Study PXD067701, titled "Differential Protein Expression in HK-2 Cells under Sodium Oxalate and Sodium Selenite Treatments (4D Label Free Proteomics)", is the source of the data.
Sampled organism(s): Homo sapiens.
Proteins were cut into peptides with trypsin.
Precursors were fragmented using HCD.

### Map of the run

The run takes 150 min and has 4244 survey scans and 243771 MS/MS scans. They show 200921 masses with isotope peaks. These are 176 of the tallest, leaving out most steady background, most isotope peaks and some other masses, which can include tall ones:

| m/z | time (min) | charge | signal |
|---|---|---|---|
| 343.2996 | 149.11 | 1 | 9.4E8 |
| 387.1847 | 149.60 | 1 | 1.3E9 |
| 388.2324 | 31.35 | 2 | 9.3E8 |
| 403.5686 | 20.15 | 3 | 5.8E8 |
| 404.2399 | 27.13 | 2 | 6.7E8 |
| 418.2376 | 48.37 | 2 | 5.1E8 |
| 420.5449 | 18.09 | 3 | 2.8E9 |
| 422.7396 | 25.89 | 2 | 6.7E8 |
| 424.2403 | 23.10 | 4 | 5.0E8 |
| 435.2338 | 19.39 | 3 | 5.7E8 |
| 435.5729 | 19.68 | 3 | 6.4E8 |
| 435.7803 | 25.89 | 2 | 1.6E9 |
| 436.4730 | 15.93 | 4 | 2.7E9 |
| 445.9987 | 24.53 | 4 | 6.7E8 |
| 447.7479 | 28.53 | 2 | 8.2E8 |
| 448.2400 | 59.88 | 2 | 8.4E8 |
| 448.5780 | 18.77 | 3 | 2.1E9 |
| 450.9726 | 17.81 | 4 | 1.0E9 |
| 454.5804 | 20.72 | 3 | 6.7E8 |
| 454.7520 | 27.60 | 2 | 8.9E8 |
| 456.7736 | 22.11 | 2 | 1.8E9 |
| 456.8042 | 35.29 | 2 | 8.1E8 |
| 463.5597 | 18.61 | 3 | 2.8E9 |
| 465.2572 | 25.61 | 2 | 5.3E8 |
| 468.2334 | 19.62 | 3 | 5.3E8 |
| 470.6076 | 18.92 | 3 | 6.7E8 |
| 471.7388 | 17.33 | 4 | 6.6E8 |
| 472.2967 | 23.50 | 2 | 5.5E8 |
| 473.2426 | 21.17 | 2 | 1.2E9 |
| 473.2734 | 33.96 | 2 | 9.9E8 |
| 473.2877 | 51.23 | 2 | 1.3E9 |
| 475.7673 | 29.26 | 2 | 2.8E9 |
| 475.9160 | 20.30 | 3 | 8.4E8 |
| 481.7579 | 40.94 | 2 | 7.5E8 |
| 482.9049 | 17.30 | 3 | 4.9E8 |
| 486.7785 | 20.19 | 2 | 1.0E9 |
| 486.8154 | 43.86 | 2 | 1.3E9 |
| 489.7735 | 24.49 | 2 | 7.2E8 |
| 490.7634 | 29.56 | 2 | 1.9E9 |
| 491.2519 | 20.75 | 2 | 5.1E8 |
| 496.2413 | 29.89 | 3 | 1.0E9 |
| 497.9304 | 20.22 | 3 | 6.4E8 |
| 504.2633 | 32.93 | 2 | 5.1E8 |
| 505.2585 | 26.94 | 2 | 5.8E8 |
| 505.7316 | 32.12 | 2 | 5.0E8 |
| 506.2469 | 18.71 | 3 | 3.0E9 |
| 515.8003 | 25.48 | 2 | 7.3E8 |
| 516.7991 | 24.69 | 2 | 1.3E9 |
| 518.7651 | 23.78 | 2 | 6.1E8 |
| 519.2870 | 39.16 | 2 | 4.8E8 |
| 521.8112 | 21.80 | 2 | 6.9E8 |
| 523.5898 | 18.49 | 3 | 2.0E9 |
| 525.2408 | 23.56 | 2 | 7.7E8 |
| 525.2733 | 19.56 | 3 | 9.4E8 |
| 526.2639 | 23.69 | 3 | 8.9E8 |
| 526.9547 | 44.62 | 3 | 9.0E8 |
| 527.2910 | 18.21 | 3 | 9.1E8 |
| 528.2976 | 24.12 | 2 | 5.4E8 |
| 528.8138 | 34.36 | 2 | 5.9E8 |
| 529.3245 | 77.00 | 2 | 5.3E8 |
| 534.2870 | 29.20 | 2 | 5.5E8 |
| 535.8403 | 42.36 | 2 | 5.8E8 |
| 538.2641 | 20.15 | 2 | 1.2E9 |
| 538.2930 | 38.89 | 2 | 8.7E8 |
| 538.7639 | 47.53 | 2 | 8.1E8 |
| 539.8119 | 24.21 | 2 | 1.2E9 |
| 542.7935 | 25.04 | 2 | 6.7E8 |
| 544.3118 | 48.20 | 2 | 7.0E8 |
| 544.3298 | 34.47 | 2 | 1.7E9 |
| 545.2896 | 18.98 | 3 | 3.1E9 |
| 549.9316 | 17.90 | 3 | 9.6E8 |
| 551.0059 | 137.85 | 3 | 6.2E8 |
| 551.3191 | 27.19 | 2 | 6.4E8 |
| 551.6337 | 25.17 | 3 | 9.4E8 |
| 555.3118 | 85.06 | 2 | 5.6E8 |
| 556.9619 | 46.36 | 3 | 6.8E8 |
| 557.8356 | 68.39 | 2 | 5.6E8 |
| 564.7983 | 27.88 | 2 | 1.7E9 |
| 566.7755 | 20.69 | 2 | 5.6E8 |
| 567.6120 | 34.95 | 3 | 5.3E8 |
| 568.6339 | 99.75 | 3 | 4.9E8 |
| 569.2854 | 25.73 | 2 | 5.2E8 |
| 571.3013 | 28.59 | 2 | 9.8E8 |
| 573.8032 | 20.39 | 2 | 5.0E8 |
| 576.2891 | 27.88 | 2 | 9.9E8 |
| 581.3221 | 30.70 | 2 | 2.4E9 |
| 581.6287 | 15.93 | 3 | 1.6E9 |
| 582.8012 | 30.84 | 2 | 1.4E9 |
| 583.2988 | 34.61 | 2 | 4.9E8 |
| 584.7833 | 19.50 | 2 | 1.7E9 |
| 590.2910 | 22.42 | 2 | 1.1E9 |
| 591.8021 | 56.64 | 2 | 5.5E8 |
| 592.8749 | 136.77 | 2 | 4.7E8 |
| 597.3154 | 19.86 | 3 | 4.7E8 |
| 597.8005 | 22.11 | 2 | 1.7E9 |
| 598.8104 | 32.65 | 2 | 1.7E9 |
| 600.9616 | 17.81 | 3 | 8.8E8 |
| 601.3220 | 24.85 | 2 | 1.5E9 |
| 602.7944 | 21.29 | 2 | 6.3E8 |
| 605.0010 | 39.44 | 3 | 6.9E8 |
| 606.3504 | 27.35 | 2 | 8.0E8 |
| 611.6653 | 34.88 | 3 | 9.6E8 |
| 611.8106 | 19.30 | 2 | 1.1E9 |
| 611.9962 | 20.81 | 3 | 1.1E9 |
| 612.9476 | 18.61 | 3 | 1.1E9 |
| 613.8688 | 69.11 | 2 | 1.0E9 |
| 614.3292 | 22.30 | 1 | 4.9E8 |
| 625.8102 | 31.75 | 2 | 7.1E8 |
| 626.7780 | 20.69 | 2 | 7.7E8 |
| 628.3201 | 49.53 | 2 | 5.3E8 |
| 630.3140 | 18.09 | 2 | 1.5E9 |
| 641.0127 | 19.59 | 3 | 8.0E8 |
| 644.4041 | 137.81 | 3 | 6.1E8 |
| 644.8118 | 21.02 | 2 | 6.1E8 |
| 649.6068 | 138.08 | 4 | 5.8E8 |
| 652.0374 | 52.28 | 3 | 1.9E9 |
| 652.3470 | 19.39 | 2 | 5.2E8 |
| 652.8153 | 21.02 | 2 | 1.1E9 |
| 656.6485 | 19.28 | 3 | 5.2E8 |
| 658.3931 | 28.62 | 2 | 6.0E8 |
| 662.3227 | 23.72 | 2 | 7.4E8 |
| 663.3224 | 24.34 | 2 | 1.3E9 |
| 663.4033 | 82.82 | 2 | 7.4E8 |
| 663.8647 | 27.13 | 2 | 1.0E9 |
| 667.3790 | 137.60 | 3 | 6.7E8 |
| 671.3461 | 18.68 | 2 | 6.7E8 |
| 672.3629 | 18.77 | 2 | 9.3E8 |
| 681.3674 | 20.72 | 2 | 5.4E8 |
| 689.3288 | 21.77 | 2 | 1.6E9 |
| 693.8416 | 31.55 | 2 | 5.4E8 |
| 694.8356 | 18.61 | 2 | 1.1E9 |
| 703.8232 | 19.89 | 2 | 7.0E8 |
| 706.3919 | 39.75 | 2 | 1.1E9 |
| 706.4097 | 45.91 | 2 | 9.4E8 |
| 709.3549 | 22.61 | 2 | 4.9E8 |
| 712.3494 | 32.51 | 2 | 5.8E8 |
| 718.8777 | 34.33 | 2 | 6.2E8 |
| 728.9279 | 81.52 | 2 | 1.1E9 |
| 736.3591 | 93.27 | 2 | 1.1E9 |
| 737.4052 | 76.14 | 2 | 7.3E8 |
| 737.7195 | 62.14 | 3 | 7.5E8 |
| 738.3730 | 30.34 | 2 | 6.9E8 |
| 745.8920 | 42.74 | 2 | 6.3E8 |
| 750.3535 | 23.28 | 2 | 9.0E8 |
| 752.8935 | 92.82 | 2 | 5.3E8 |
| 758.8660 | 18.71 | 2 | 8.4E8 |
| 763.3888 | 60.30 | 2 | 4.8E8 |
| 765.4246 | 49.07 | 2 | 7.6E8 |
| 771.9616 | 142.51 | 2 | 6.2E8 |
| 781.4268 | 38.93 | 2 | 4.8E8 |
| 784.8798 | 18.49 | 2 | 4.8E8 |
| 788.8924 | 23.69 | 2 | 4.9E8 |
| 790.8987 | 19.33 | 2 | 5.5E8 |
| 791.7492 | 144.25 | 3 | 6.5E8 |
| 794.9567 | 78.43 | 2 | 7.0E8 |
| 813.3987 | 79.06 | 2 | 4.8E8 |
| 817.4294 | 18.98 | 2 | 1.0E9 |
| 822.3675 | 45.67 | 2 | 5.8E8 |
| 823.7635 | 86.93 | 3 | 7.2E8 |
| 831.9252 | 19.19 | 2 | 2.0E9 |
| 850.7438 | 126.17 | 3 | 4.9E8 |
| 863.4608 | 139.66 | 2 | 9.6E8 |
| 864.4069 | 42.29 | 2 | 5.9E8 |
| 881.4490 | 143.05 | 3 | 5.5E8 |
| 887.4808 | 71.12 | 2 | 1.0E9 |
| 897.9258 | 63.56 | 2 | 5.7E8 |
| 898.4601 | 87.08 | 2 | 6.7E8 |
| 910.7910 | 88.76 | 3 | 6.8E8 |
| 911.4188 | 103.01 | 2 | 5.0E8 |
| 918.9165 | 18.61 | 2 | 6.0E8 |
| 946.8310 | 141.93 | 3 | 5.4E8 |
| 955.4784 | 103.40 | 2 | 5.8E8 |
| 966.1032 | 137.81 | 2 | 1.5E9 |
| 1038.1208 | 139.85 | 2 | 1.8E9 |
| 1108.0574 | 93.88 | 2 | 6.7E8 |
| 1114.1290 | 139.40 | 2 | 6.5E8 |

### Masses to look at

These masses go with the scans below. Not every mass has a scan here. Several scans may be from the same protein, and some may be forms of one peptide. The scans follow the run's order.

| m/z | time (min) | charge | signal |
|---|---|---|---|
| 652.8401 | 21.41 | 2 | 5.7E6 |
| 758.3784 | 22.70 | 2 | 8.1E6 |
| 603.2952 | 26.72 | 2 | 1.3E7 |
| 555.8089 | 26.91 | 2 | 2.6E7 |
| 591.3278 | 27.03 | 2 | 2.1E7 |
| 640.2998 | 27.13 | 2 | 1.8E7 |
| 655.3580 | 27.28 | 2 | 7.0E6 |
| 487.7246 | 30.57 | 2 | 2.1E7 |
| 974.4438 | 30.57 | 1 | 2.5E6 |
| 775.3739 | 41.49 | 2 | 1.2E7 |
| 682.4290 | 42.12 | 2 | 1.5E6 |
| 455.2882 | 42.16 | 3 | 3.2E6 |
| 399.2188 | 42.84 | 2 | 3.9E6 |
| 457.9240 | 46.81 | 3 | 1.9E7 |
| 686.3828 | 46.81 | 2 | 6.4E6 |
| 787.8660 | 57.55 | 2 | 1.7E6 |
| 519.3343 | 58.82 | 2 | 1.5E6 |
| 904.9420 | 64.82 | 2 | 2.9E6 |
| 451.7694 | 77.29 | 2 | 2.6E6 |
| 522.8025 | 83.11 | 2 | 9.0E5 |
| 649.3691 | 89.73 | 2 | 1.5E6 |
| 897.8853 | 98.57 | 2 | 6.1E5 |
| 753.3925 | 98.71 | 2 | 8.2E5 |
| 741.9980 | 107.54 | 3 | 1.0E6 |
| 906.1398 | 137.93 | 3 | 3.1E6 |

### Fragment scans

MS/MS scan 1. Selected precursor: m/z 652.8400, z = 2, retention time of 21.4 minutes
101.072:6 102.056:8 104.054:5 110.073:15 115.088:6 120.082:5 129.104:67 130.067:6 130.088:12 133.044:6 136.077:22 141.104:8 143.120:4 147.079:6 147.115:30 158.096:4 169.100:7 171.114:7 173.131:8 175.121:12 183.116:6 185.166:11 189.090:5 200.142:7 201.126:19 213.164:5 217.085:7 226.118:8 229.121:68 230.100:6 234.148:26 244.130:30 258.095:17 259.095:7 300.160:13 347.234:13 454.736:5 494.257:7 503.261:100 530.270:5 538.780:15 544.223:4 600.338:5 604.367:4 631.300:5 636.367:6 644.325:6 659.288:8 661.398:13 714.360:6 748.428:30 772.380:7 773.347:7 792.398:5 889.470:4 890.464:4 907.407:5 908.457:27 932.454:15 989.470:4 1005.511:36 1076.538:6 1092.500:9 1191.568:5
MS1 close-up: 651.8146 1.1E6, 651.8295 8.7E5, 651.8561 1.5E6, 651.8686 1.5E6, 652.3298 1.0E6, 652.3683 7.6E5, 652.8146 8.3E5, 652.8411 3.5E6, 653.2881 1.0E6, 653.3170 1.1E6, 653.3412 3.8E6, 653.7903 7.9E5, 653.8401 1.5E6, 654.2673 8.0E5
Fragment matches: 147.115 -> y(1) +K, 234.148 -> y(2) +S, 347.234 -> y(3) +I, 604.367 -> y(6) +TGV, 661.398 -> y(7) +G, 748.428 -> y(8) +S, 908.457 -> y(9) +C[+57.0215], 454.736 -> y(9)^2, 1005.511 -> y(10) +P, 503.261 -> y(10)^2, 1076.538 -> y(11) +A, 538.780 -> y(11)^2, 1191.568 -> y(12) +D, 229.121 -> b(2) +LD, 300.160 -> b(3) +A, 129.104 -> y(1)-H2O, 130.088 -> y(1)-NH3, 890.464 -> y(9)-H2O, 494.257 -> y(10)-H2O^2, 530.270 -> y(11)-NH3^2, 201.126 -> a(2), 644.325 -> prec-NH3^2, 141.104 -> internal AP-CO, 169.100 -> internal AP, 185.166 -> internal VI-CO, 213.164 -> internal VI, 230.100 -> internal PC[+57.0215]-CO, 258.095 -> internal PC[+57.0215], 133.044 -> imm(C(cam))
Proposed peptides:
1. LDAPC[+57.0215]SGTGVISK: 0.99
Protein: 28S rRNA (cytosine(4447)-C(5))-methyltransferase (NOP2, P46087)

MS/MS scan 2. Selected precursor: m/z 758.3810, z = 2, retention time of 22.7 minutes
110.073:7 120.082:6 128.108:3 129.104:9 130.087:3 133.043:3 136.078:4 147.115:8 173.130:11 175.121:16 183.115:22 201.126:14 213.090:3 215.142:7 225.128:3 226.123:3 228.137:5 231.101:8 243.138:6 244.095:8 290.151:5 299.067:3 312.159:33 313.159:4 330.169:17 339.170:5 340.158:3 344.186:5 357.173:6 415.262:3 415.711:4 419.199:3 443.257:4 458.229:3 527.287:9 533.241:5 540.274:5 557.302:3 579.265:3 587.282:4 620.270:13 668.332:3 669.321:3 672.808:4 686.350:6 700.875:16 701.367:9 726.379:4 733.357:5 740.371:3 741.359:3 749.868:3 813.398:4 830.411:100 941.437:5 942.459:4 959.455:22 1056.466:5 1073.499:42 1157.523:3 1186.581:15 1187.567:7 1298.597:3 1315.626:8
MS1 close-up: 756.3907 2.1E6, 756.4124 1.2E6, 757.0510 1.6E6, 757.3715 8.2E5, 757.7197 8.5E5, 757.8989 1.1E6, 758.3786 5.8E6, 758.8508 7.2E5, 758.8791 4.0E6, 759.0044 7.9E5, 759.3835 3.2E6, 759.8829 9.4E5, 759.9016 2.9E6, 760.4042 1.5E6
Fragment matches: 175.121 -> y(1) +R, 290.151 -> y(2) +D, 419.199 -> y(3) +E, 533.241 -> y(4) +N, 620.270 -> y(5) +S, 733.357 -> y(6) +L, 830.411 -> y(7) +P, 415.711 -> y(7)^2, 959.455 -> y(8) +E, 1073.499 -> y(9) +N, 1186.581 -> y(10) +L, 1315.626 -> y(11) +E, 201.126 -> b(2) +VT, 330.169 -> b(3) +E, 443.257 -> b(4) +L, 557.302 -> b(5) +N, 686.350 -> b(6) +E, 941.437 -> y(8)-H2O, 1056.466 -> y(9)-NH3, 1298.597 -> y(11)-NH3, 183.115 -> b(2)-H2O, 312.159 -> b(3)-H2O, 540.274 -> b(5)-NH3, 668.332 -> b(6)-H2O, 669.321 -> b(6)-NH3, 173.130 -> a(2), 415.262 -> a(4), 749.868 -> prec-NH3^2, 213.090 -> internal TE-H2O, 215.142 -> internal EL-CO, 225.128 -> internal EL-H2O, 228.137 -> internal LN, 231.101 -> internal TE, 243.138 -> internal EL, 244.095 -> internal NE, 344.186 -> internal TEL, 458.229 -> internal TELN
Proposed peptides:
1. VTELNEPLSNEDR: 0.99
Protein: 14-3-3 protein eta (YWHAH, Q04917)

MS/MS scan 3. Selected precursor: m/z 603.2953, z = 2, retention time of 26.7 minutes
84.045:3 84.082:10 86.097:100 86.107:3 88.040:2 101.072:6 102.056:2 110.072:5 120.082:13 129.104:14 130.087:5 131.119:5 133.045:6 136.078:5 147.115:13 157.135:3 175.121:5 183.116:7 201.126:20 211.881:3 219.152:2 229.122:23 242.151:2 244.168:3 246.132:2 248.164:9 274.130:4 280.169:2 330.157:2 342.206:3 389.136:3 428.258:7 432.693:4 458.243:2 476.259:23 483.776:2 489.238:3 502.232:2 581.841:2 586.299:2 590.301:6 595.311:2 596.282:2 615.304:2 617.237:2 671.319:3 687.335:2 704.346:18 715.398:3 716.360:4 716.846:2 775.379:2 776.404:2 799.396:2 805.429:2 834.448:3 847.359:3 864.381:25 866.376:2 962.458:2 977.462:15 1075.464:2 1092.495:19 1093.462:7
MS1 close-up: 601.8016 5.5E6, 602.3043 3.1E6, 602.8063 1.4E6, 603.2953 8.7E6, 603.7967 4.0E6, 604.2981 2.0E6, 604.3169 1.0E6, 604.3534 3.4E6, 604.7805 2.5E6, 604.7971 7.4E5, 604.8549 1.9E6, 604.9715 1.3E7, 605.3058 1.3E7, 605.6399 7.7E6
Fragment matches: 147.115 -> y(1) +K, 248.164 -> y(2) +T, 476.259 -> y(4) +PM, 590.301 -> y(5) +N, 704.346 -> y(6) +N, 864.381 -> y(7) +C[+57.0215], 432.693 -> y(7)^2, 977.462 -> y(8) +L, 489.238 -> y(8)^2, 1092.495 -> y(9) +D, 229.122 -> b(2) +ID, 342.206 -> b(3) +L, 502.232 -> b(4) +C[+57.0215], 129.104 -> y(1)-H2O, 130.087 -> y(1)-NH3, 458.243 -> y(4)-H2O, 847.359 -> y(7)-NH3, 1075.464 -> y(9)-NH3, 201.126 -> a(2), 84.082 -> imm(K-NH3), 86.097 -> imm(L/I), 88.040 -> imm(D), 133.045 -> imm(C(cam))
Proposed peptides:
1. IDLC[+57.0215]NNPMTK: 0.99
Protein: UDP-glucose:glycoprotein glucosyltransferase 1 (UGGT1, Q9NYU2)

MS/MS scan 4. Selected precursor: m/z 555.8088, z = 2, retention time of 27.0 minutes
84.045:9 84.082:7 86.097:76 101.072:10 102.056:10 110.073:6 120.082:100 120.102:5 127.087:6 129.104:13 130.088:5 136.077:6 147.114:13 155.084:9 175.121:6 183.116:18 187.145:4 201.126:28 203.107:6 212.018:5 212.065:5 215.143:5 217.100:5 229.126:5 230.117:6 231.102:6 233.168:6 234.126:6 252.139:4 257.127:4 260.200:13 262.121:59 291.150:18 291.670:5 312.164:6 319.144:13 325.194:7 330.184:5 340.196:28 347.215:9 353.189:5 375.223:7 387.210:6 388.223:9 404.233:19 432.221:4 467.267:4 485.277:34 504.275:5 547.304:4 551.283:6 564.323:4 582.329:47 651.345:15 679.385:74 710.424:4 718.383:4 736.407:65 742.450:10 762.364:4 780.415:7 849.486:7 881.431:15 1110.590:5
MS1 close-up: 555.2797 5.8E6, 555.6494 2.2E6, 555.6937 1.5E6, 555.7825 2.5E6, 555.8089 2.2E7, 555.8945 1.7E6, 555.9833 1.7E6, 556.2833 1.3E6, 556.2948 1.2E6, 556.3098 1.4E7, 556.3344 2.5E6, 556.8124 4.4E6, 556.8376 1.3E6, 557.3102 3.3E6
Fragment matches: 147.114 -> y(1) +K, 388.223 -> y(4) +PSG, 485.277 -> y(5) +P, 582.329 -> y(6) +P, 291.670 -> y(6)^2, 679.385 -> y(7) +P, 340.196 -> y(7)^2, 736.407 -> y(8) +G, 849.486 -> y(9) +L, 262.121 -> b(3) +GGF, 129.104 -> y(1)-H2O, 130.088 -> y(1)-NH3, 467.267 -> y(5)-H2O, 564.323 -> y(6)-H2O, 234.126 -> a(3), 127.087 -> internal GP-CO, 155.084 -> internal GP, 252.139 -> internal GPP, 84.082 -> imm(K-NH3), 86.097 -> imm(L/I), 120.082 -> imm(F)
Proposed peptides:
1. GGFLGPPPPSGK: 0.99
Protein: Calcium load-activated calcium channel (TMCO1, Q9UM00)

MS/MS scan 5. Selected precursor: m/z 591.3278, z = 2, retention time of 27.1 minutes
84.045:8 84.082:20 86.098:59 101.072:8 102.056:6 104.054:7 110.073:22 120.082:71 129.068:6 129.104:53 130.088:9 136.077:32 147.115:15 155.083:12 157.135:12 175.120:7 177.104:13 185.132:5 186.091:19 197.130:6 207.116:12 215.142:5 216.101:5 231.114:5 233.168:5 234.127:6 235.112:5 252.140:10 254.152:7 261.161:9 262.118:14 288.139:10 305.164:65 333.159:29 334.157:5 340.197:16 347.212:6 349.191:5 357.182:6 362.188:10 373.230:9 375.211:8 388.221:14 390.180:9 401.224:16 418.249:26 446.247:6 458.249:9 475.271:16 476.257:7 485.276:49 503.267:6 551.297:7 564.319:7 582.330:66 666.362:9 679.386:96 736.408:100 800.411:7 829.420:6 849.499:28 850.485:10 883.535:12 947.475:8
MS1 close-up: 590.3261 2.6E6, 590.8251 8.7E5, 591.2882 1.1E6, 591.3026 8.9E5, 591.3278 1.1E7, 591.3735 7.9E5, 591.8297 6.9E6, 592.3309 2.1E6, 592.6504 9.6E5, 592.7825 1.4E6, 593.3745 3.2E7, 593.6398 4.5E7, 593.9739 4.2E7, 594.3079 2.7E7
Against scan 4, the neutral mass is about 71.04 Da heavier. Shared peaks include that scan's y(1), y(4), y(5), y(6), y(7), y(7)^2, y(8) and y(9). Moved by the same mass: scan 4's b(3) to 333.159 (b(4) here).
Fragment matches: 147.115 -> y(1) +K, 388.221 -> y(4) +PSG, 485.276 -> y(5) +P, 582.330 -> y(6) +P, 679.386 -> y(7) +P, 340.197 -> y(7)^2, 736.408 -> y(8) +G, 849.499 -> y(9) +L, 129.068 -> b(2) +AG, 186.091 -> b(3) +G, 333.159 -> b(4) +F, 446.247 -> b(5) +L, 503.267 -> b(6) +G, 129.104 -> y(1)-H2O, 130.088 -> y(1)-NH3, 564.319 -> y(6)-H2O, 101.072 -> a(2), 305.164 -> a(4), 418.249 -> a(5), 475.271 -> a(6), 155.083 -> internal GP, 233.168 -> internal FL-CO, 261.161 -> internal FL, 349.191 -> internal GPPP, 476.257 -> internal PPPPS, 84.082 -> imm(K-NH3), 86.098 -> imm(L/I), 120.082 -> imm(F)
Proposed peptides:
1. AGGFLGPPPPSGK: 0.99
Protein: Calcium load-activated calcium channel (TMCO1, Q9UM00)

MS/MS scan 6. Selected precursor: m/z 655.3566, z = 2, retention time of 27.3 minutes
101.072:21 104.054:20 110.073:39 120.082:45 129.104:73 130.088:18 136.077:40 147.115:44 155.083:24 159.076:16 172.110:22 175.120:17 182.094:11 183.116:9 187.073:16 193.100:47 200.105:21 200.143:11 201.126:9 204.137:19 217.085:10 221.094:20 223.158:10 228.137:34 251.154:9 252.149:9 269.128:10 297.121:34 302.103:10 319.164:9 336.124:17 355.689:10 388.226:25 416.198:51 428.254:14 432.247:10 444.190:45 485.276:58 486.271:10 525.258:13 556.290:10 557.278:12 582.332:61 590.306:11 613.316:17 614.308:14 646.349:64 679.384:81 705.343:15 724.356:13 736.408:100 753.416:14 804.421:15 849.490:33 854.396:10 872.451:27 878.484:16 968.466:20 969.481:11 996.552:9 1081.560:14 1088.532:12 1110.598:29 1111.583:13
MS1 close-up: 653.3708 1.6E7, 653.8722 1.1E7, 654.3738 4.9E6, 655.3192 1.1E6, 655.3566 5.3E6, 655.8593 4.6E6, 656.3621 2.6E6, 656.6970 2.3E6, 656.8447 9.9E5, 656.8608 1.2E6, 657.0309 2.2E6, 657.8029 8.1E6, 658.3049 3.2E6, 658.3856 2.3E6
Relative to scan 5, this peptide measures about 128.06 Da heavier. The peaks in common include that scan's y(1), y(4), y(5), y(6), y(7), y(8) and y(9).
Fragment matches: 147.115 -> y(1) +K, 204.137 -> y(2) +G, 388.226 -> y(4) +PS, 485.276 -> y(5) +P, 582.332 -> y(6) +P, 679.384 -> y(7) +P, 736.408 -> y(8) +G, 849.490 -> y(9) +L, 996.552 -> y(10) +F, 1110.598 -> y(12) +GG, 200.105 -> b(2) +QA, 129.104 -> y(1)-H2O, 130.088 -> y(1)-NH3, 182.094 -> b(2)-H2O, 297.121 -> b(4)-NH3, 444.190 -> b(5)-NH3, 556.290 -> b(6)-H2O, 557.278 -> b(6)-NH3, 613.316 -> b(7)-H2O, 101.072 -> a(1), 172.110 -> a(2), 646.349 -> prec-H2O^2, 155.083 -> internal GP, 120.082 -> imm(F)
Proposed peptides:
1. QAGGFLGPPPPSGK: 0.99
Protein: Calcium load-activated calcium channel (TMCO1, Q9UM00)

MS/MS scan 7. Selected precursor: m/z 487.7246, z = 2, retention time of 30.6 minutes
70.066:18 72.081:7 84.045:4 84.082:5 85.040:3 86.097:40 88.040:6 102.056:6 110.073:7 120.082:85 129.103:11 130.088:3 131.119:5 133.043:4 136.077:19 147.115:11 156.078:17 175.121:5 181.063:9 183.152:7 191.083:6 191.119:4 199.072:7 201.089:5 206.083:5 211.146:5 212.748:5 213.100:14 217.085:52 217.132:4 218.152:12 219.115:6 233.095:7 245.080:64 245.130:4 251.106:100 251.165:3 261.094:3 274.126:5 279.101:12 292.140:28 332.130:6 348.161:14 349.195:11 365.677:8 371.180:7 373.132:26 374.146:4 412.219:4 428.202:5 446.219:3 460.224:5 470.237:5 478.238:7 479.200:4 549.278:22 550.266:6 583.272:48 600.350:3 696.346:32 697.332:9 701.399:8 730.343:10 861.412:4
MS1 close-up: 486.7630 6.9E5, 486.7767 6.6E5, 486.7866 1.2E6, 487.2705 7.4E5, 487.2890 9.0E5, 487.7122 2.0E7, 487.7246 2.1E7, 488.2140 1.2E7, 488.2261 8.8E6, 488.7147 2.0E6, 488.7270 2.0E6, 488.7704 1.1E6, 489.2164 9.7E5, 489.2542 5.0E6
Fragment matches: 147.115 -> y(1) +K, 218.152 -> y(2) +A, 349.195 -> y(3) +M, 478.238 -> y(4) +E, 549.278 -> y(5) +A, 696.346 -> y(6) +F, 279.101 -> b(2) +DY, 129.103 -> y(1)-H2O, 130.088 -> y(1)-NH3, 460.224 -> y(4)-H2O, 261.094 -> b(2)-H2O, 88.040 -> a(1), 251.106 -> a(2), 332.130 -> internal AEM, 348.161 -> internal FAE, 479.200 -> internal FAEM, 84.045 -> imm(E-H2O), 84.082 -> imm(K-NH3), 102.056 -> imm(E), 120.082 -> imm(F), 136.077 -> imm(Y)
Proposed peptides:
1. DYFAEMAK: 0.99
Protein: Probable rRNA-processing protein EBP2 (EBNA1BP2, Q99848)

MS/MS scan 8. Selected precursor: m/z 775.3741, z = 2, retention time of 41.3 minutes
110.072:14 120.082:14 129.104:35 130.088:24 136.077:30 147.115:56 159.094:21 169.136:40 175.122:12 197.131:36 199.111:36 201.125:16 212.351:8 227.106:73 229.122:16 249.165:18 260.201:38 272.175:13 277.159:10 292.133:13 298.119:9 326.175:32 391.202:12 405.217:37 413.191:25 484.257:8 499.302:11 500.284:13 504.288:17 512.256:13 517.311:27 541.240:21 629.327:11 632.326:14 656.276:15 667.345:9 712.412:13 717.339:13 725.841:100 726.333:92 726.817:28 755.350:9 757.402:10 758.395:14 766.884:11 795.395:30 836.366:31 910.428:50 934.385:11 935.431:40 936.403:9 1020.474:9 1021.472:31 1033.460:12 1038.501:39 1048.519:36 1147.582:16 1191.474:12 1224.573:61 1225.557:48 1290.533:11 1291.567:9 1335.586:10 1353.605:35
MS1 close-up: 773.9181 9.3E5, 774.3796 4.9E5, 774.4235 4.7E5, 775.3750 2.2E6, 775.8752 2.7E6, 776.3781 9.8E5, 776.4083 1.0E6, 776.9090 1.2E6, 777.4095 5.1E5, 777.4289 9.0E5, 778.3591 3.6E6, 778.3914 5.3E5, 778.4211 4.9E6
Fragment matches: 147.115 -> y(1) +K, 260.201 -> y(2) +I, 517.311 -> y(4) +QE, 632.326 -> y(5) +D, 795.395 -> y(6) +Y, 910.428 -> y(7) +D, 1038.501 -> y(8) +Q, 1224.573 -> y(9) +W, 1353.605 -> y(10) +E, 725.841 -> y(11)^2 +P, 197.131 -> b(2) +VP, 326.175 -> b(3) +E, 512.256 -> b(4) +W, 755.350 -> b(6) +QD, 1033.460 -> b(8) +YD, 1290.533 -> b(10) +QE, 129.104 -> y(1)-H2O, 130.088 -> y(1)-NH3, 499.302 -> y(4)-H2O, 500.284 -> y(4)-NH3, 1020.474 -> y(8)-H2O, 1021.472 -> y(8)-NH3, 1335.586 -> y(10)-H2O, 169.136 -> a(2), 413.191 -> internal PEW, 656.276 -> internal PEWQD, 136.077 -> imm(Y), 159.094 -> imm(W)
Proposed peptides:
1. VPEWQDYDQEIK: 0.99
Protein: UDP-glucose:glycoprotein glucosyltransferase 1 (UGGT1, Q9NYU2)

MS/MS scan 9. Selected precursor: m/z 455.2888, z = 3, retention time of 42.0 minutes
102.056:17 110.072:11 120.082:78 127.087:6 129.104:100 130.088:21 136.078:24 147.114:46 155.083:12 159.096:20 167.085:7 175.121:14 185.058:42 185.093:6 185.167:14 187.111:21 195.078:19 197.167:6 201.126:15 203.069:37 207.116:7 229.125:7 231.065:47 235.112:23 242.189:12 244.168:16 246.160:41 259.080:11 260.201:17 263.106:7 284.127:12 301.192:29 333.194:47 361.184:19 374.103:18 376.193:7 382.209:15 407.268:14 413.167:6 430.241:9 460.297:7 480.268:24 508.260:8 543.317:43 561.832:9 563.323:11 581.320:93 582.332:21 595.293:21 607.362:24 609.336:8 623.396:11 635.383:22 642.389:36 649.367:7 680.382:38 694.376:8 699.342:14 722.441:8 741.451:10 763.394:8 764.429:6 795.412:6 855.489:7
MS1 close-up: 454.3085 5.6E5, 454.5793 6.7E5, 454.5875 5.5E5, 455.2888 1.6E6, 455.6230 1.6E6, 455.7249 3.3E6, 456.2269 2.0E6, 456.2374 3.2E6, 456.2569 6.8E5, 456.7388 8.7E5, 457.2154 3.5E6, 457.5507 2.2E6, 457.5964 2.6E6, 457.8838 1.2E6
Fragment matches: 147.114 -> y(1) +K, 244.168 -> y(2) +P, 301.192 -> y(3) +G, 430.241 -> y(4) +E, 543.317 -> y(5) +L, 642.389 -> y(6) +V, 741.451 -> y(7) +V, 855.489 -> y(8) +N, 561.832 -> y(11)^2 +PGL, 242.189 -> b(2) +LK, 623.396 -> b(6), 129.104 -> y(1)-H2O, 130.088 -> y(1)-NH3, 102.056 -> imm(E)
Proposed peptides:
1. LKPGLNVVLEGPK: 0.99
Protein: Probable rRNA-processing protein EBP2 (EBNA1BP2, Q99848)

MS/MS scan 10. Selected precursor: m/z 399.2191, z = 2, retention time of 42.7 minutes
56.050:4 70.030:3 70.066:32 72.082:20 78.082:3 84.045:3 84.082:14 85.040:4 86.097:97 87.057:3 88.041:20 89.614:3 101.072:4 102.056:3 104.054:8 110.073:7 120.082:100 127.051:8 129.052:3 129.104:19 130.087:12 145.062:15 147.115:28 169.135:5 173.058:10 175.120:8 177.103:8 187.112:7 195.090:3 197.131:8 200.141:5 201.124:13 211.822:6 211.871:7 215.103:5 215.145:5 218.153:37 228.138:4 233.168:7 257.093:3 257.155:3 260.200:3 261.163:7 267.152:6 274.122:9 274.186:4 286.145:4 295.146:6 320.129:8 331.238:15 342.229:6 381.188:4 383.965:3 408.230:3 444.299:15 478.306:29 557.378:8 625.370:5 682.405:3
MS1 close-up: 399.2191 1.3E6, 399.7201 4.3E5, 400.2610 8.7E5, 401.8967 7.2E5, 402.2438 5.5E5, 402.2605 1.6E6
Fragment matches: 147.115 -> y(1) +K, 218.153 -> y(2) +A, 331.238 -> y(3) +I, 478.306 -> y(4) +F, 682.405 -> y(6) +GF, 173.058 -> b(2) +DG, 320.129 -> b(3) +F, 129.104 -> y(1)-H2O, 130.087 -> y(1)-NH3, 200.141 -> y(2)-H2O, 201.124 -> y(2)-NH3, 88.041 -> a(1), 145.062 -> a(2), 233.168 -> internal FI-CO, 261.163 -> internal FI, 267.152 -> internal FF-CO, 295.146 -> internal FF, 84.082 -> imm(K-NH3), 86.097 -> imm(L/I), 120.082 -> imm(F)
Proposed peptides:
1. DGFFIAK: 0.99
Protein: 28S rRNA (cytosine(4447)-C(5))-methyltransferase (NOP2, P46087)

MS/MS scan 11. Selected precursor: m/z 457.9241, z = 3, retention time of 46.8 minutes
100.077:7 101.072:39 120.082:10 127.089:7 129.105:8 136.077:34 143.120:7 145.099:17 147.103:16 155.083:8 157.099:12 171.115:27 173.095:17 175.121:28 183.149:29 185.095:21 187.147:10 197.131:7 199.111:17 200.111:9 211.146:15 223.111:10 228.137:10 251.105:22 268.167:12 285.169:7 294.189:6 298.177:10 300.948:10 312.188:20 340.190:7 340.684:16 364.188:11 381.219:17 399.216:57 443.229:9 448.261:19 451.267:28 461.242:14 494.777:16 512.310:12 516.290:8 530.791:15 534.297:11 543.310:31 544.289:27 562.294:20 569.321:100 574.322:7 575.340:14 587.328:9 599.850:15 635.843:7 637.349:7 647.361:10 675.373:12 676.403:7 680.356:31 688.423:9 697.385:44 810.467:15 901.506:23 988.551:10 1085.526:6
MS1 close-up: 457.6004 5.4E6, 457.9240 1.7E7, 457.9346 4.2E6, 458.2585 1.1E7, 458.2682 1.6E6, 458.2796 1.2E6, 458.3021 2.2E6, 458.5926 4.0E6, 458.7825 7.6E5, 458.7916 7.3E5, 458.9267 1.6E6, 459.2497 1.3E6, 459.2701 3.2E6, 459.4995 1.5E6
Fragment matches: 175.121 -> y(1) +R, 399.216 -> y(3) +SH, 200.111 -> y(3)^2, 512.310 -> y(4) +L, 569.321 -> y(5) +G, 285.169 -> y(5)^2, 697.385 -> y(6) +Q, 810.467 -> y(7) +I, 530.791 -> y(9)^2 +SY, 587.328 -> y(10)^2 +L, 635.843 -> y(11)^2 +P, 199.111 -> b(2) +TP, 312.188 -> b(3) +L, 562.294 -> b(5) +SY, 675.373 -> b(6) +I, 680.356 -> y(6)-NH3, 340.190 -> y(6)-H2O^2, 340.684 -> y(6)-NH3^2, 294.189 -> b(3)-H2O, 381.219 -> b(4)-H2O, 544.289 -> b(5)-H2O, 171.115 -> a(2), 534.297 -> a(5), 183.149 -> internal PL-CO, 211.146 -> internal PL, 223.111 -> internal SY-CO, 251.105 -> internal SY, 298.177 -> internal PLS, 364.188 -> internal LSY, 461.242 -> internal PLSY, 101.072 -> imm(Q), 136.077 -> imm(Y)
Proposed peptides:
1. TPLSYIQGLSHR: 0.99
Protein: Calcium load-activated calcium channel (TMCO1, Q9UM00)

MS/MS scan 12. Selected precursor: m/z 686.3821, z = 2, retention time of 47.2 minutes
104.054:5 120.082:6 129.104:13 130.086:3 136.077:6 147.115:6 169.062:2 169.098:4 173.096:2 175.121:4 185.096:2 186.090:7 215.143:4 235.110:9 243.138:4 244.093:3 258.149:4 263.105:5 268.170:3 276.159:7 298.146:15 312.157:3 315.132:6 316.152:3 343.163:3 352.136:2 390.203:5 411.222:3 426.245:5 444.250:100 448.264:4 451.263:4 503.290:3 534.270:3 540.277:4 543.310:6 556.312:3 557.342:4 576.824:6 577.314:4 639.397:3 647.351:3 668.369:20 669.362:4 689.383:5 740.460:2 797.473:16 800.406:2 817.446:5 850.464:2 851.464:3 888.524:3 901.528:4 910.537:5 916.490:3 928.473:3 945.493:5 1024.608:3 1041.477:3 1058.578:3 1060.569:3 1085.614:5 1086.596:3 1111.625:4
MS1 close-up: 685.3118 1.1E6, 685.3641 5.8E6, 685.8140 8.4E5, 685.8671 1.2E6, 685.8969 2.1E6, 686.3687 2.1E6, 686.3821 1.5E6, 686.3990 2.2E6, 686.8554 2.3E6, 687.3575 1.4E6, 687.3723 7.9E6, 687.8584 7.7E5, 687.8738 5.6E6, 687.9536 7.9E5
Fragment matches: nothing assigned
Proposed peptides: unassigned

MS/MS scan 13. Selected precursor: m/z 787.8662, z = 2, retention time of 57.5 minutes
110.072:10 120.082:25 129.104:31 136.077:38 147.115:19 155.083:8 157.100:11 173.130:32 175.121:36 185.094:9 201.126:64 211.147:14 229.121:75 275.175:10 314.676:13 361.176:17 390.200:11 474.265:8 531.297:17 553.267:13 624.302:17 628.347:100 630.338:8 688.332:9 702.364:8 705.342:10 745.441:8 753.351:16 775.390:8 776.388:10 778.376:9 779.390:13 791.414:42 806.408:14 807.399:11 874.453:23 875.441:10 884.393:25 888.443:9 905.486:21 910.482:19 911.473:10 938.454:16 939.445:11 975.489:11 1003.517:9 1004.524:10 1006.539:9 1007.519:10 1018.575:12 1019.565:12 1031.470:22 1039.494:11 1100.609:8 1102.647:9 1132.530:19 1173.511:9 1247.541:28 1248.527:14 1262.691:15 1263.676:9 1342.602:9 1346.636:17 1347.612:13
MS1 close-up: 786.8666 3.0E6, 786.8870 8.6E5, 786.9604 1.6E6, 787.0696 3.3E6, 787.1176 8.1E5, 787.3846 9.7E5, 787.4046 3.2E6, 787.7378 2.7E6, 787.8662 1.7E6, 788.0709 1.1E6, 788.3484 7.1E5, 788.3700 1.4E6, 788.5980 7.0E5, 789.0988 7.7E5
Fragment matches: 147.115 -> y(1) +K, 275.175 -> y(2) +Q, 390.200 -> y(3) +D, 553.267 -> y(4) +Y, 624.302 -> y(5) +A, 753.351 -> y(6) +E, 884.393 -> y(7) +M, 1031.470 -> y(8) +F, 1247.541 -> y(10) +DT, 229.121 -> b(2) +VE, 129.104 -> y(1)-H2O, 201.126 -> a(2), 120.082 -> imm(F), 136.077 -> imm(Y)
Proposed peptides:
1. VEVDTFMEAYDQK: 0.99
Protein: Ribosomal RNA-processing protein 7 homolog A (RRP7A, Q9Y3A4)

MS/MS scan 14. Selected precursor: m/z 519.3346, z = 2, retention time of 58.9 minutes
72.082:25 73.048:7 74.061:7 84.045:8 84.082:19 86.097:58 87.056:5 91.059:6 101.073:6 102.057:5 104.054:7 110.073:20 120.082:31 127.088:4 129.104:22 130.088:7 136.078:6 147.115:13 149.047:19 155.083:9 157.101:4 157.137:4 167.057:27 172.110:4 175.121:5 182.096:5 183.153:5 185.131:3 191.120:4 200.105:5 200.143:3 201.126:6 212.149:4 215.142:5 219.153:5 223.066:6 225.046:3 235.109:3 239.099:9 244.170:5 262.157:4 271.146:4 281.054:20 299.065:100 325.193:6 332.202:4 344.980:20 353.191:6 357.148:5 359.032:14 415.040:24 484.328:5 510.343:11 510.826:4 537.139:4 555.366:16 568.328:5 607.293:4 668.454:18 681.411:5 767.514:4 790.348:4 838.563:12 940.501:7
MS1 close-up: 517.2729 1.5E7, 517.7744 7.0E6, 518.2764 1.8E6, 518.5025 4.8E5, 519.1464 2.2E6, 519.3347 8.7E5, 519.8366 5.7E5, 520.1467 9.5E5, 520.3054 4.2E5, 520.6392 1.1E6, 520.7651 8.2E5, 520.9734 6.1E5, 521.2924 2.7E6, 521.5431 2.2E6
Fragment matches: 175.121 -> y(1) +R, 484.328 -> y(4) +VLP, 555.366 -> y(5) +A, 668.454 -> y(6) +L, 767.514 -> y(7) +V, 838.563 -> y(8) +A, 200.105 -> b(2) +QA, 271.146 -> b(3) +A, 182.096 -> b(2)-H2O, 353.191 -> b(4)-NH3, 101.073 -> a(1), 172.110 -> a(2), 510.826 -> prec-NH3^2, 72.082 -> imm(V), 84.045 -> imm(Q-NH3), 86.097 -> imm(L/I)
Proposed peptides:
1. QAAVLAVLPR: 0.90
Protein: Probable rRNA-processing protein EBP2 (EBNA1BP2, Q99848)

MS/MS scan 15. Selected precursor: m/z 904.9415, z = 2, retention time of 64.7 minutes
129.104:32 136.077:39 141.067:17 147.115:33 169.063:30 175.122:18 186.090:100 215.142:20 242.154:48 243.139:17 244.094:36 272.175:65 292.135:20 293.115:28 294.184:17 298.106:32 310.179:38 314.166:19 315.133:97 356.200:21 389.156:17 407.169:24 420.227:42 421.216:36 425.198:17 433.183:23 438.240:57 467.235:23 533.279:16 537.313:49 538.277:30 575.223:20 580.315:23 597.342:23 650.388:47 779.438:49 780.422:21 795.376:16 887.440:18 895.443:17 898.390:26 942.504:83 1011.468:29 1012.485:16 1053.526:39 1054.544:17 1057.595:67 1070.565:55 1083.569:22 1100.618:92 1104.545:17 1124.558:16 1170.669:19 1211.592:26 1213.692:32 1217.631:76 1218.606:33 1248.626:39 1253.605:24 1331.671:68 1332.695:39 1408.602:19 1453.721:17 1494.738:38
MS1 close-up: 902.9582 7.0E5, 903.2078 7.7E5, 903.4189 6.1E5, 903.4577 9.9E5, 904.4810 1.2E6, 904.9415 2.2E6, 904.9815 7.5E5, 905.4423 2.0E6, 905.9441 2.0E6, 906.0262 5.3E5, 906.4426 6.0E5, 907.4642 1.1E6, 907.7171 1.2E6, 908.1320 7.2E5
Fragment matches: 147.115 -> y(1) +K, 310.179 -> y(2) +Y, 438.240 -> y(3) +Q, 537.313 -> y(4) +V, 650.388 -> y(5) +L, 779.438 -> y(6) +E, 942.504 -> y(7) +Y, 1070.565 -> y(8) +Q, 1217.631 -> y(9) +F, 1331.671 -> y(10) +N, 1494.738 -> y(11) +Y, 186.090 -> b(2) +AN, 315.133 -> b(3) +E, 129.104 -> y(1)-H2O, 420.227 -> y(3)-H2O, 421.216 -> y(3)-NH3, 1053.526 -> y(8)-NH3, 169.063 -> b(2)-NH3, 298.106 -> b(3)-NH3, 575.223 -> b(5)-NH3, 244.094 -> internal NE, 292.135 -> internal QY, 293.115 -> internal EY, 136.077 -> imm(Y)
Proposed peptides:
1. ANEYNFQYELVQYK: 0.99
Protein: UDP-glucose:glycoprotein glucosyltransferase 1 (UGGT1, Q9NYU2)

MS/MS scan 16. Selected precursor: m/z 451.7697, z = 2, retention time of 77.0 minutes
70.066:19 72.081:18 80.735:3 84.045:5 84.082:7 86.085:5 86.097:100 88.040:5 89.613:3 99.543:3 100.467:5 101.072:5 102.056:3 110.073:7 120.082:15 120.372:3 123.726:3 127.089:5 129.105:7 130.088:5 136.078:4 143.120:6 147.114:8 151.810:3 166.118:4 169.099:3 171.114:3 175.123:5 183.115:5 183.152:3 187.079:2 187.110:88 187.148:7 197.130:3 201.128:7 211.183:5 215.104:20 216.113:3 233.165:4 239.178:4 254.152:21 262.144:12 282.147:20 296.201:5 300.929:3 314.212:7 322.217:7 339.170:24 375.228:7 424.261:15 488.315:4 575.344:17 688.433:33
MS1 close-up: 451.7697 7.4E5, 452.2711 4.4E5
Fragment matches: 147.114 -> y(1) +K, 262.144 -> y(2) +D, 375.228 -> y(3) +L, 488.315 -> y(4) +L, 575.344 -> y(5) +S, 688.433 -> y(6) +L, 215.104 -> b(2) +DV, 129.105 -> y(1)-H2O, 130.088 -> y(1)-NH3, 88.040 -> a(1), 187.110 -> a(2), 296.201 -> internal LSL-H2O, 314.212 -> internal LSL, 72.081 -> imm(V), 84.082 -> imm(K-NH3), 86.097 -> imm(L/I)
Proposed peptides:
1. DVLSLLDK: 0.99
Protein: 14-3-3 protein eta (YWHAH, Q04917)

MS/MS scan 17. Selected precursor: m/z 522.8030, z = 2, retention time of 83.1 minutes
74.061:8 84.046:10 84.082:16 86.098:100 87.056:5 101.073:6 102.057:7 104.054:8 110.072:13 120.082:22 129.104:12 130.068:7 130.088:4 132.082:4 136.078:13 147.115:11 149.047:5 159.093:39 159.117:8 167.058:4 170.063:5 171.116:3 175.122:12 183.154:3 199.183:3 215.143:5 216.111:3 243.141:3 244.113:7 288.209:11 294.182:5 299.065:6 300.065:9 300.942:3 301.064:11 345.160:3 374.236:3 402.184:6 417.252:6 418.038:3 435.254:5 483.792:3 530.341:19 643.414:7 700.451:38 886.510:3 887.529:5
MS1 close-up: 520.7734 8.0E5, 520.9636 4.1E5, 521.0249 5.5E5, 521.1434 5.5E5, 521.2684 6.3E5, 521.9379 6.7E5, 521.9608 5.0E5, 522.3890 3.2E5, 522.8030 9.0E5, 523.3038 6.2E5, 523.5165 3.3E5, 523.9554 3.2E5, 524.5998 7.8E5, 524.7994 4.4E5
Fragment matches: 175.122 -> y(1) +R, 288.209 -> y(2) +I, 417.252 -> y(3) +E, 530.341 -> y(4) +L, 643.414 -> y(5) +I, 700.451 -> y(6) +G, 886.510 -> y(7) +W, 345.160 -> b(3) +TGW, 402.184 -> b(4) +G, 435.254 -> y(7)-NH3^2, 74.061 -> a(1), 171.116 -> internal GI, 244.113 -> internal GW, 84.046 -> imm(E-H2O), 86.098 -> imm(L/I), 102.057 -> imm(E), 159.093 -> imm(W)
Proposed peptides:
1. TGWGILEIR: 0.90
Protein: Phospholipase B-like 1 (PLBD1, Q6P4A8)

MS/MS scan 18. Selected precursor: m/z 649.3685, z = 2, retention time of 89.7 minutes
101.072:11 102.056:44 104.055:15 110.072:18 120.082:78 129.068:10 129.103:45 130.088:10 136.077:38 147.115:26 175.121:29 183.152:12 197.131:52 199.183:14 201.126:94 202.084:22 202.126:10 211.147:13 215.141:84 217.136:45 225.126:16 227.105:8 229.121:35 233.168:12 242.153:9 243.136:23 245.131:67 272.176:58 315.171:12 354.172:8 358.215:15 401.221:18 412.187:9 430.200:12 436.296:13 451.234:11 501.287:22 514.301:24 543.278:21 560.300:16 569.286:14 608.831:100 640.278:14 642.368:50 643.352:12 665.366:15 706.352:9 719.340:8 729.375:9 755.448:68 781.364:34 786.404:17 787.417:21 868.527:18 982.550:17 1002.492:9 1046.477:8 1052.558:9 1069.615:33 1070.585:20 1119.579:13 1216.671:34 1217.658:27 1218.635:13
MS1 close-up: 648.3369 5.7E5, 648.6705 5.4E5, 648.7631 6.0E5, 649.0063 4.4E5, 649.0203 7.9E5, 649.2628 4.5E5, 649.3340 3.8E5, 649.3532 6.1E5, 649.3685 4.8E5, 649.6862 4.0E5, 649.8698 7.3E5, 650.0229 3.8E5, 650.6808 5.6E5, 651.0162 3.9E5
Fragment matches: 175.121 -> y(1) +R, 272.176 -> y(2) +P, 401.221 -> y(3) +E, 514.301 -> y(4) +I, 642.368 -> y(5) +Q, 755.448 -> y(6) +L, 868.527 -> y(7) +L, 1069.615 -> y(9) +SN, 229.121 -> b(2) +DI, 430.200 -> b(4) +SN, 543.278 -> b(5) +L, 1052.558 -> y(9)-NH3, 412.187 -> b(4)-H2O, 201.126 -> a(2), 315.171 -> internal ISN, 101.072 -> imm(Q), 102.056 -> imm(E)
Proposed peptides:
1. DISNLLQIEPR: 0.99
Protein: Mitochondrial import receptor subunit TOM34 (TOMM34, Q15785)

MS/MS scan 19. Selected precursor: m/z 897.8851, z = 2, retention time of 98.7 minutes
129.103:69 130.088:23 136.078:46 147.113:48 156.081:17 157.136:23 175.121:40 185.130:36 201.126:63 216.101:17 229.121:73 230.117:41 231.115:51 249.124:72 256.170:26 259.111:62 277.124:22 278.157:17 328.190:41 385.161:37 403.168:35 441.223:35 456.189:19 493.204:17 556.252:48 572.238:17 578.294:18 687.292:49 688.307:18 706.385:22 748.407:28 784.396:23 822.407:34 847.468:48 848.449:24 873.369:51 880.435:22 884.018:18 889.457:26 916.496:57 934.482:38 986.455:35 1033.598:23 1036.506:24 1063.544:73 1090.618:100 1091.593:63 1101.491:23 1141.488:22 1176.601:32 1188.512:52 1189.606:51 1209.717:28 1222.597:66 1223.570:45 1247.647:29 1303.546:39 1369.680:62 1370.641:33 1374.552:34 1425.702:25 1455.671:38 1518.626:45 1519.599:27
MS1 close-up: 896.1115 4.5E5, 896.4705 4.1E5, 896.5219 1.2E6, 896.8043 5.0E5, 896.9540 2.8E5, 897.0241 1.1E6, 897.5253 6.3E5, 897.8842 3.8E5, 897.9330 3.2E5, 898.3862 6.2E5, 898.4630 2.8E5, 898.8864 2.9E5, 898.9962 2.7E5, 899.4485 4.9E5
Fragment matches: 147.113 -> y(1) +K, 278.157 -> y(2) +M, 441.223 -> y(3) +Y, 556.252 -> y(4) +D, 687.292 -> y(5) +M, 873.369 -> y(6) +W, 986.455 -> y(7) +L, 1101.491 -> y(8) +D, 1188.512 -> y(9) +S, 1303.546 -> y(10) +D, 1374.552 -> y(11) +A, 1518.626 -> y(13) +GS, 277.124 -> b(2) +EF, 129.103 -> y(1)-H2O, 130.088 -> y(1)-NH3, 259.111 -> b(2)-H2O, 403.168 -> b(4)-H2O, 249.124 -> a(2), 216.101 -> internal GSA, 136.078 -> imm(Y)
Proposed peptides:
1. EFGSADSDLWMDYMK: 0.99
Protein: U3 small nucleolar RNA-associated protein 6 homolog (UTP6, Q9NYH9)

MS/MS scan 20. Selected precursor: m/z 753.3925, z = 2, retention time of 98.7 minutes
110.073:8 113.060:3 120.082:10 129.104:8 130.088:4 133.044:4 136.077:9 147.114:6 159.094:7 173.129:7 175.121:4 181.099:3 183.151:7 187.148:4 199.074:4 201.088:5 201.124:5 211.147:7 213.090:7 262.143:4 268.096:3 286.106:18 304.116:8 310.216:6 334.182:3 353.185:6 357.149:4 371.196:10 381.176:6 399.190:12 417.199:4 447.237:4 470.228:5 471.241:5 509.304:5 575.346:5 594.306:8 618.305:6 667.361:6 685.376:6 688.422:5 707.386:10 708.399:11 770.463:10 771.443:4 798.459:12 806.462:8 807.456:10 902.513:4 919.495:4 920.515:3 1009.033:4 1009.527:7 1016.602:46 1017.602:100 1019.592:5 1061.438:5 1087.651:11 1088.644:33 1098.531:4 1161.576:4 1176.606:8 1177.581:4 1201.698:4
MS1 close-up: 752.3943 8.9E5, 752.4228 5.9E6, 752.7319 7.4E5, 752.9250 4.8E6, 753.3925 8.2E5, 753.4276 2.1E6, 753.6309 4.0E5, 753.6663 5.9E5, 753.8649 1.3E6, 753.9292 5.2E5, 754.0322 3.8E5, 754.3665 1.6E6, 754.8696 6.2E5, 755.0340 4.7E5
Relative to scan 16, this peptide measures about 603.25 Da heavier. The peaks in common include scan 16's y(1), y(2) and y(5).
Fragment matches: 147.114 -> y(1) +K, 262.143 -> y(2) +D, 575.346 -> y(5) +SLL, 1176.606 -> y(10), 129.104 -> y(1)-H2O, 130.088 -> y(1)-NH3, 213.090 -> b(2)-H2O, 133.044 -> imm(C(cam))
Proposed peptides:
1. ETVC[+57.0215]NDVLSLLDK: 0.85
2. other: 0.15
Protein: 14-3-3 protein eta (YWHAH, Q04917)

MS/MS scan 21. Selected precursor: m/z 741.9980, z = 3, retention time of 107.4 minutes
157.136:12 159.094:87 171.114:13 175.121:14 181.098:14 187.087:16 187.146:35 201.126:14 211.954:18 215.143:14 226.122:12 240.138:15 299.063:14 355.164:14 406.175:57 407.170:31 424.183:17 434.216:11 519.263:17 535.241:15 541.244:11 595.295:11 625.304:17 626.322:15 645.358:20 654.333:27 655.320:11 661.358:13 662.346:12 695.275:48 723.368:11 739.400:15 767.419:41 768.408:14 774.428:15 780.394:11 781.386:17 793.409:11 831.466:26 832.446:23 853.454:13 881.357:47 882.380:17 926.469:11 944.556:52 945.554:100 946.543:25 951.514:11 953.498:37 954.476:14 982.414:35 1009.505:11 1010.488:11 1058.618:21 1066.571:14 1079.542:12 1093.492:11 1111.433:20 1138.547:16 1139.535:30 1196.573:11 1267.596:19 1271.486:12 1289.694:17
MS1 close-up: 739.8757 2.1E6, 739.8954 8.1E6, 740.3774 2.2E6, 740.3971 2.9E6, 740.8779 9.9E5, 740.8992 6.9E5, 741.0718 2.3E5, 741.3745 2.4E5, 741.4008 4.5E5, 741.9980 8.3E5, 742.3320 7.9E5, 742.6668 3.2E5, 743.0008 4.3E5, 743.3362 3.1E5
Fragment matches: 535.241 -> y(5), 695.275 -> y(6) +C[+57.0215], 881.357 -> y(7) +W, 982.414 -> y(8) +T, 1271.486 -> y(10) +C[+57.0215]E, 654.333 -> b(5), 767.419 -> b(6) +L, 953.498 -> b(7) +W, 355.164 -> internal PQE, 541.244 -> internal PQEW, 159.094 -> imm(W)
Proposed peptides:
1. LPQEWLWC[+57.0215]ETWC[+57.0215]DDASK: 0.90
Protein: UDP-glucose:glycoprotein glucosyltransferase 1 (UGGT1, Q9NYU2)

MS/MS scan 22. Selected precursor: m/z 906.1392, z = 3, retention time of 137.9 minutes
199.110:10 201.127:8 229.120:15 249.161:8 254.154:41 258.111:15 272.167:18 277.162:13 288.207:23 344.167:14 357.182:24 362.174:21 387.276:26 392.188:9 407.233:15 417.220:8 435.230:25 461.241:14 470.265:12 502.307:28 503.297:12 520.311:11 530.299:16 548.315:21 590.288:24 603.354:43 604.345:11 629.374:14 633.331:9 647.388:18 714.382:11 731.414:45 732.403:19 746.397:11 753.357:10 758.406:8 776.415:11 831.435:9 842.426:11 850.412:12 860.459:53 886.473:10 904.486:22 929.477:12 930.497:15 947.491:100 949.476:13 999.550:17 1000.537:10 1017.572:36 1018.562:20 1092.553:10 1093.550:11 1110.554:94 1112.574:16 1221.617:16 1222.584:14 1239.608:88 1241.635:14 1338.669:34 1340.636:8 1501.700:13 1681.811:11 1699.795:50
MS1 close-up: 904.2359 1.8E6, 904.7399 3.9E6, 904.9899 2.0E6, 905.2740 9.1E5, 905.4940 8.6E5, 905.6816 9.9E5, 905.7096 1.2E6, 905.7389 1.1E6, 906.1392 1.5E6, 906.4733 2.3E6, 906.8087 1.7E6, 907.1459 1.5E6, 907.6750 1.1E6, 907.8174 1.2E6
Fragment matches: 288.207 -> y(2) +LR, 387.276 -> y(3) +V, 502.307 -> y(4) +D, 603.354 -> y(5) +T, 731.414 -> y(6) +Q, 860.459 -> y(7) +E, 947.491 -> y(8) +S, 1110.554 -> y(9) +Y, 1239.608 -> y(10) +E, 1338.669 -> y(11) +V, 850.412 -> y(14)^2 +PTY, 272.167 -> b(3) +GTL, 435.230 -> b(4) +Y, 548.315 -> b(5) +I, 647.388 -> b(6) +V, 904.486 -> b(8) +EQ, 1017.572 -> b(9) +I, 714.382 -> y(6)-NH3, 929.477 -> y(8)-H2O, 1092.553 -> y(9)-H2O, 1222.584 -> y(10)-NH3, 1681.811 -> y(14)-H2O, 254.154 -> b(3)-H2O, 417.220 -> b(4)-H2O, 530.299 -> b(5)-H2O, 629.374 -> b(6)-H2O, 886.473 -> b(8)-H2O, 999.550 -> b(9)-H2O, 1000.537 -> b(9)-NH3, 407.233 -> a(4), 199.110 -> internal PT, 201.127 -> internal VE-CO, 229.120 -> internal VE, 258.111 -> internal EQ, 344.167 -> internal PTY-H2O, 357.182 -> internal VEQ, 362.174 -> internal PTY, 392.188 -> internal YVE, 470.265 -> internal IVEQ, 590.288 -> internal PTYVE, 753.357 -> internal PTYVEY, 1093.550 -> y(9)-H2O isotope
Proposed peptides:
1. GTLYIVEQIPTYVEYSEQTDVLR: 0.99
Protein: Phospholipase B-like 1 (PLBD1, Q6P4A8)

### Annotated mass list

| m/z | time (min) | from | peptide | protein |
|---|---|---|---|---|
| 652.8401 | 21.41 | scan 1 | LDAPC[+57.0215]SGTGVISK | NOP2 |
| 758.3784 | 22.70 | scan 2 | VTELNEPLSNEDR | YWHAH |
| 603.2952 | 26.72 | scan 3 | IDLC[+57.0215]NNPMTK | UGGT1 |
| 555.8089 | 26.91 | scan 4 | GGFLGPPPPSGK | TMCO1 |
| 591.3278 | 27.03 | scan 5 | AGGFLGPPPPSGK | TMCO1 |
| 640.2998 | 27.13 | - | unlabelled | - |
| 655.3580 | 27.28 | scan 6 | QAGGFLGPPPPSGK | TMCO1 |
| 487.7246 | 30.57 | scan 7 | DYFAEMAK | EBNA1BP2 |
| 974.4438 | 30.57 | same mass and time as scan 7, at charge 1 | DYFAEMAK | EBNA1BP2 |
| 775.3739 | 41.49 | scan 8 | VPEWQDYDQEIK | UGGT1 |
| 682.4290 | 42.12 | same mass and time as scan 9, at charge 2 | LKPGLNVVLEGPK | EBNA1BP2 |
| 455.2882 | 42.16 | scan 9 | LKPGLNVVLEGPK | EBNA1BP2 |
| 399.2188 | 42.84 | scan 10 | DGFFIAK | NOP2 |
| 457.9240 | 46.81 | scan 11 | TPLSYIQGLSHR | TMCO1 |
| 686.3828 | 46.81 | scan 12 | unlabelled | - |
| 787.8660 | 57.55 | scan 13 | VEVDTFMEAYDQK | RRP7A |
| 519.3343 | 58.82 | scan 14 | QAAVLAVLPR | EBNA1BP2 |
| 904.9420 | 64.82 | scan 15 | ANEYNFQYELVQYK | UGGT1 |
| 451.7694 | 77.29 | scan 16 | DVLSLLDK | YWHAH |
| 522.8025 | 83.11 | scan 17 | TGWGILEIR | PLBD1 |
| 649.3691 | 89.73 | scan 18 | DISNLLQIEPR | TOMM34 |
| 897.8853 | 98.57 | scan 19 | EFGSADSDLWMDYMK | UTP6 |
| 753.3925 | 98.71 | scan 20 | ETVC[+57.0215]NDVLSLLDK | YWHAH |
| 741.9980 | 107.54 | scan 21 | LPQEWLWC[+57.0215]ETWC[+57.0215]DDASK | UGGT1 |
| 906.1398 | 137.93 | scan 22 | GTLYIVEQIPTYVEYSEQTDVLR | PLBD1 |

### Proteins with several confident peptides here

- Scans 1 and 10: 2 peptides of 28S rRNA (cytosine(4447)-C(5))-methyltransferase (NOP2, P46087). These scans cover residues 459-471 and 577-583 of its 812 residues.
- Scans 2, 16 and 20: 3 peptides of 14-3-3 protein eta (YWHAH, Q04917). These scans cover residues 30-42 and 94-106 of its 246 residues.
- Scans 3, 8, 15 and 21: 4 peptides of UDP-glucose:glycoprotein glucosyltransferase 1 (UGGT1, Q9NYU2). These scans cover residues 1307-1320, 1468-1484, 1490-1499 and 1510-1521 of its 1555 residues.
- Scans 4, 5, 6 and 11: 4 peptides of Calcium load-activated calcium channel (TMCO1, Q9UM00). These scans cover residues 171-182 and 224-237 of its 239 residues.
- Scans 7, 9 and 14: 3 peptides of Probable rRNA-processing protein EBP2 (EBNA1BP2, Q99848). These scans cover residues 32-44, 113-122 and 135-142 of its 306 residues.
- Scans 17 and 22: 2 peptides of Phospholipase B-like 1 (PLBD1, Q6P4A8). These scans cover residues 77-85 and 372-394 of its 553 residues.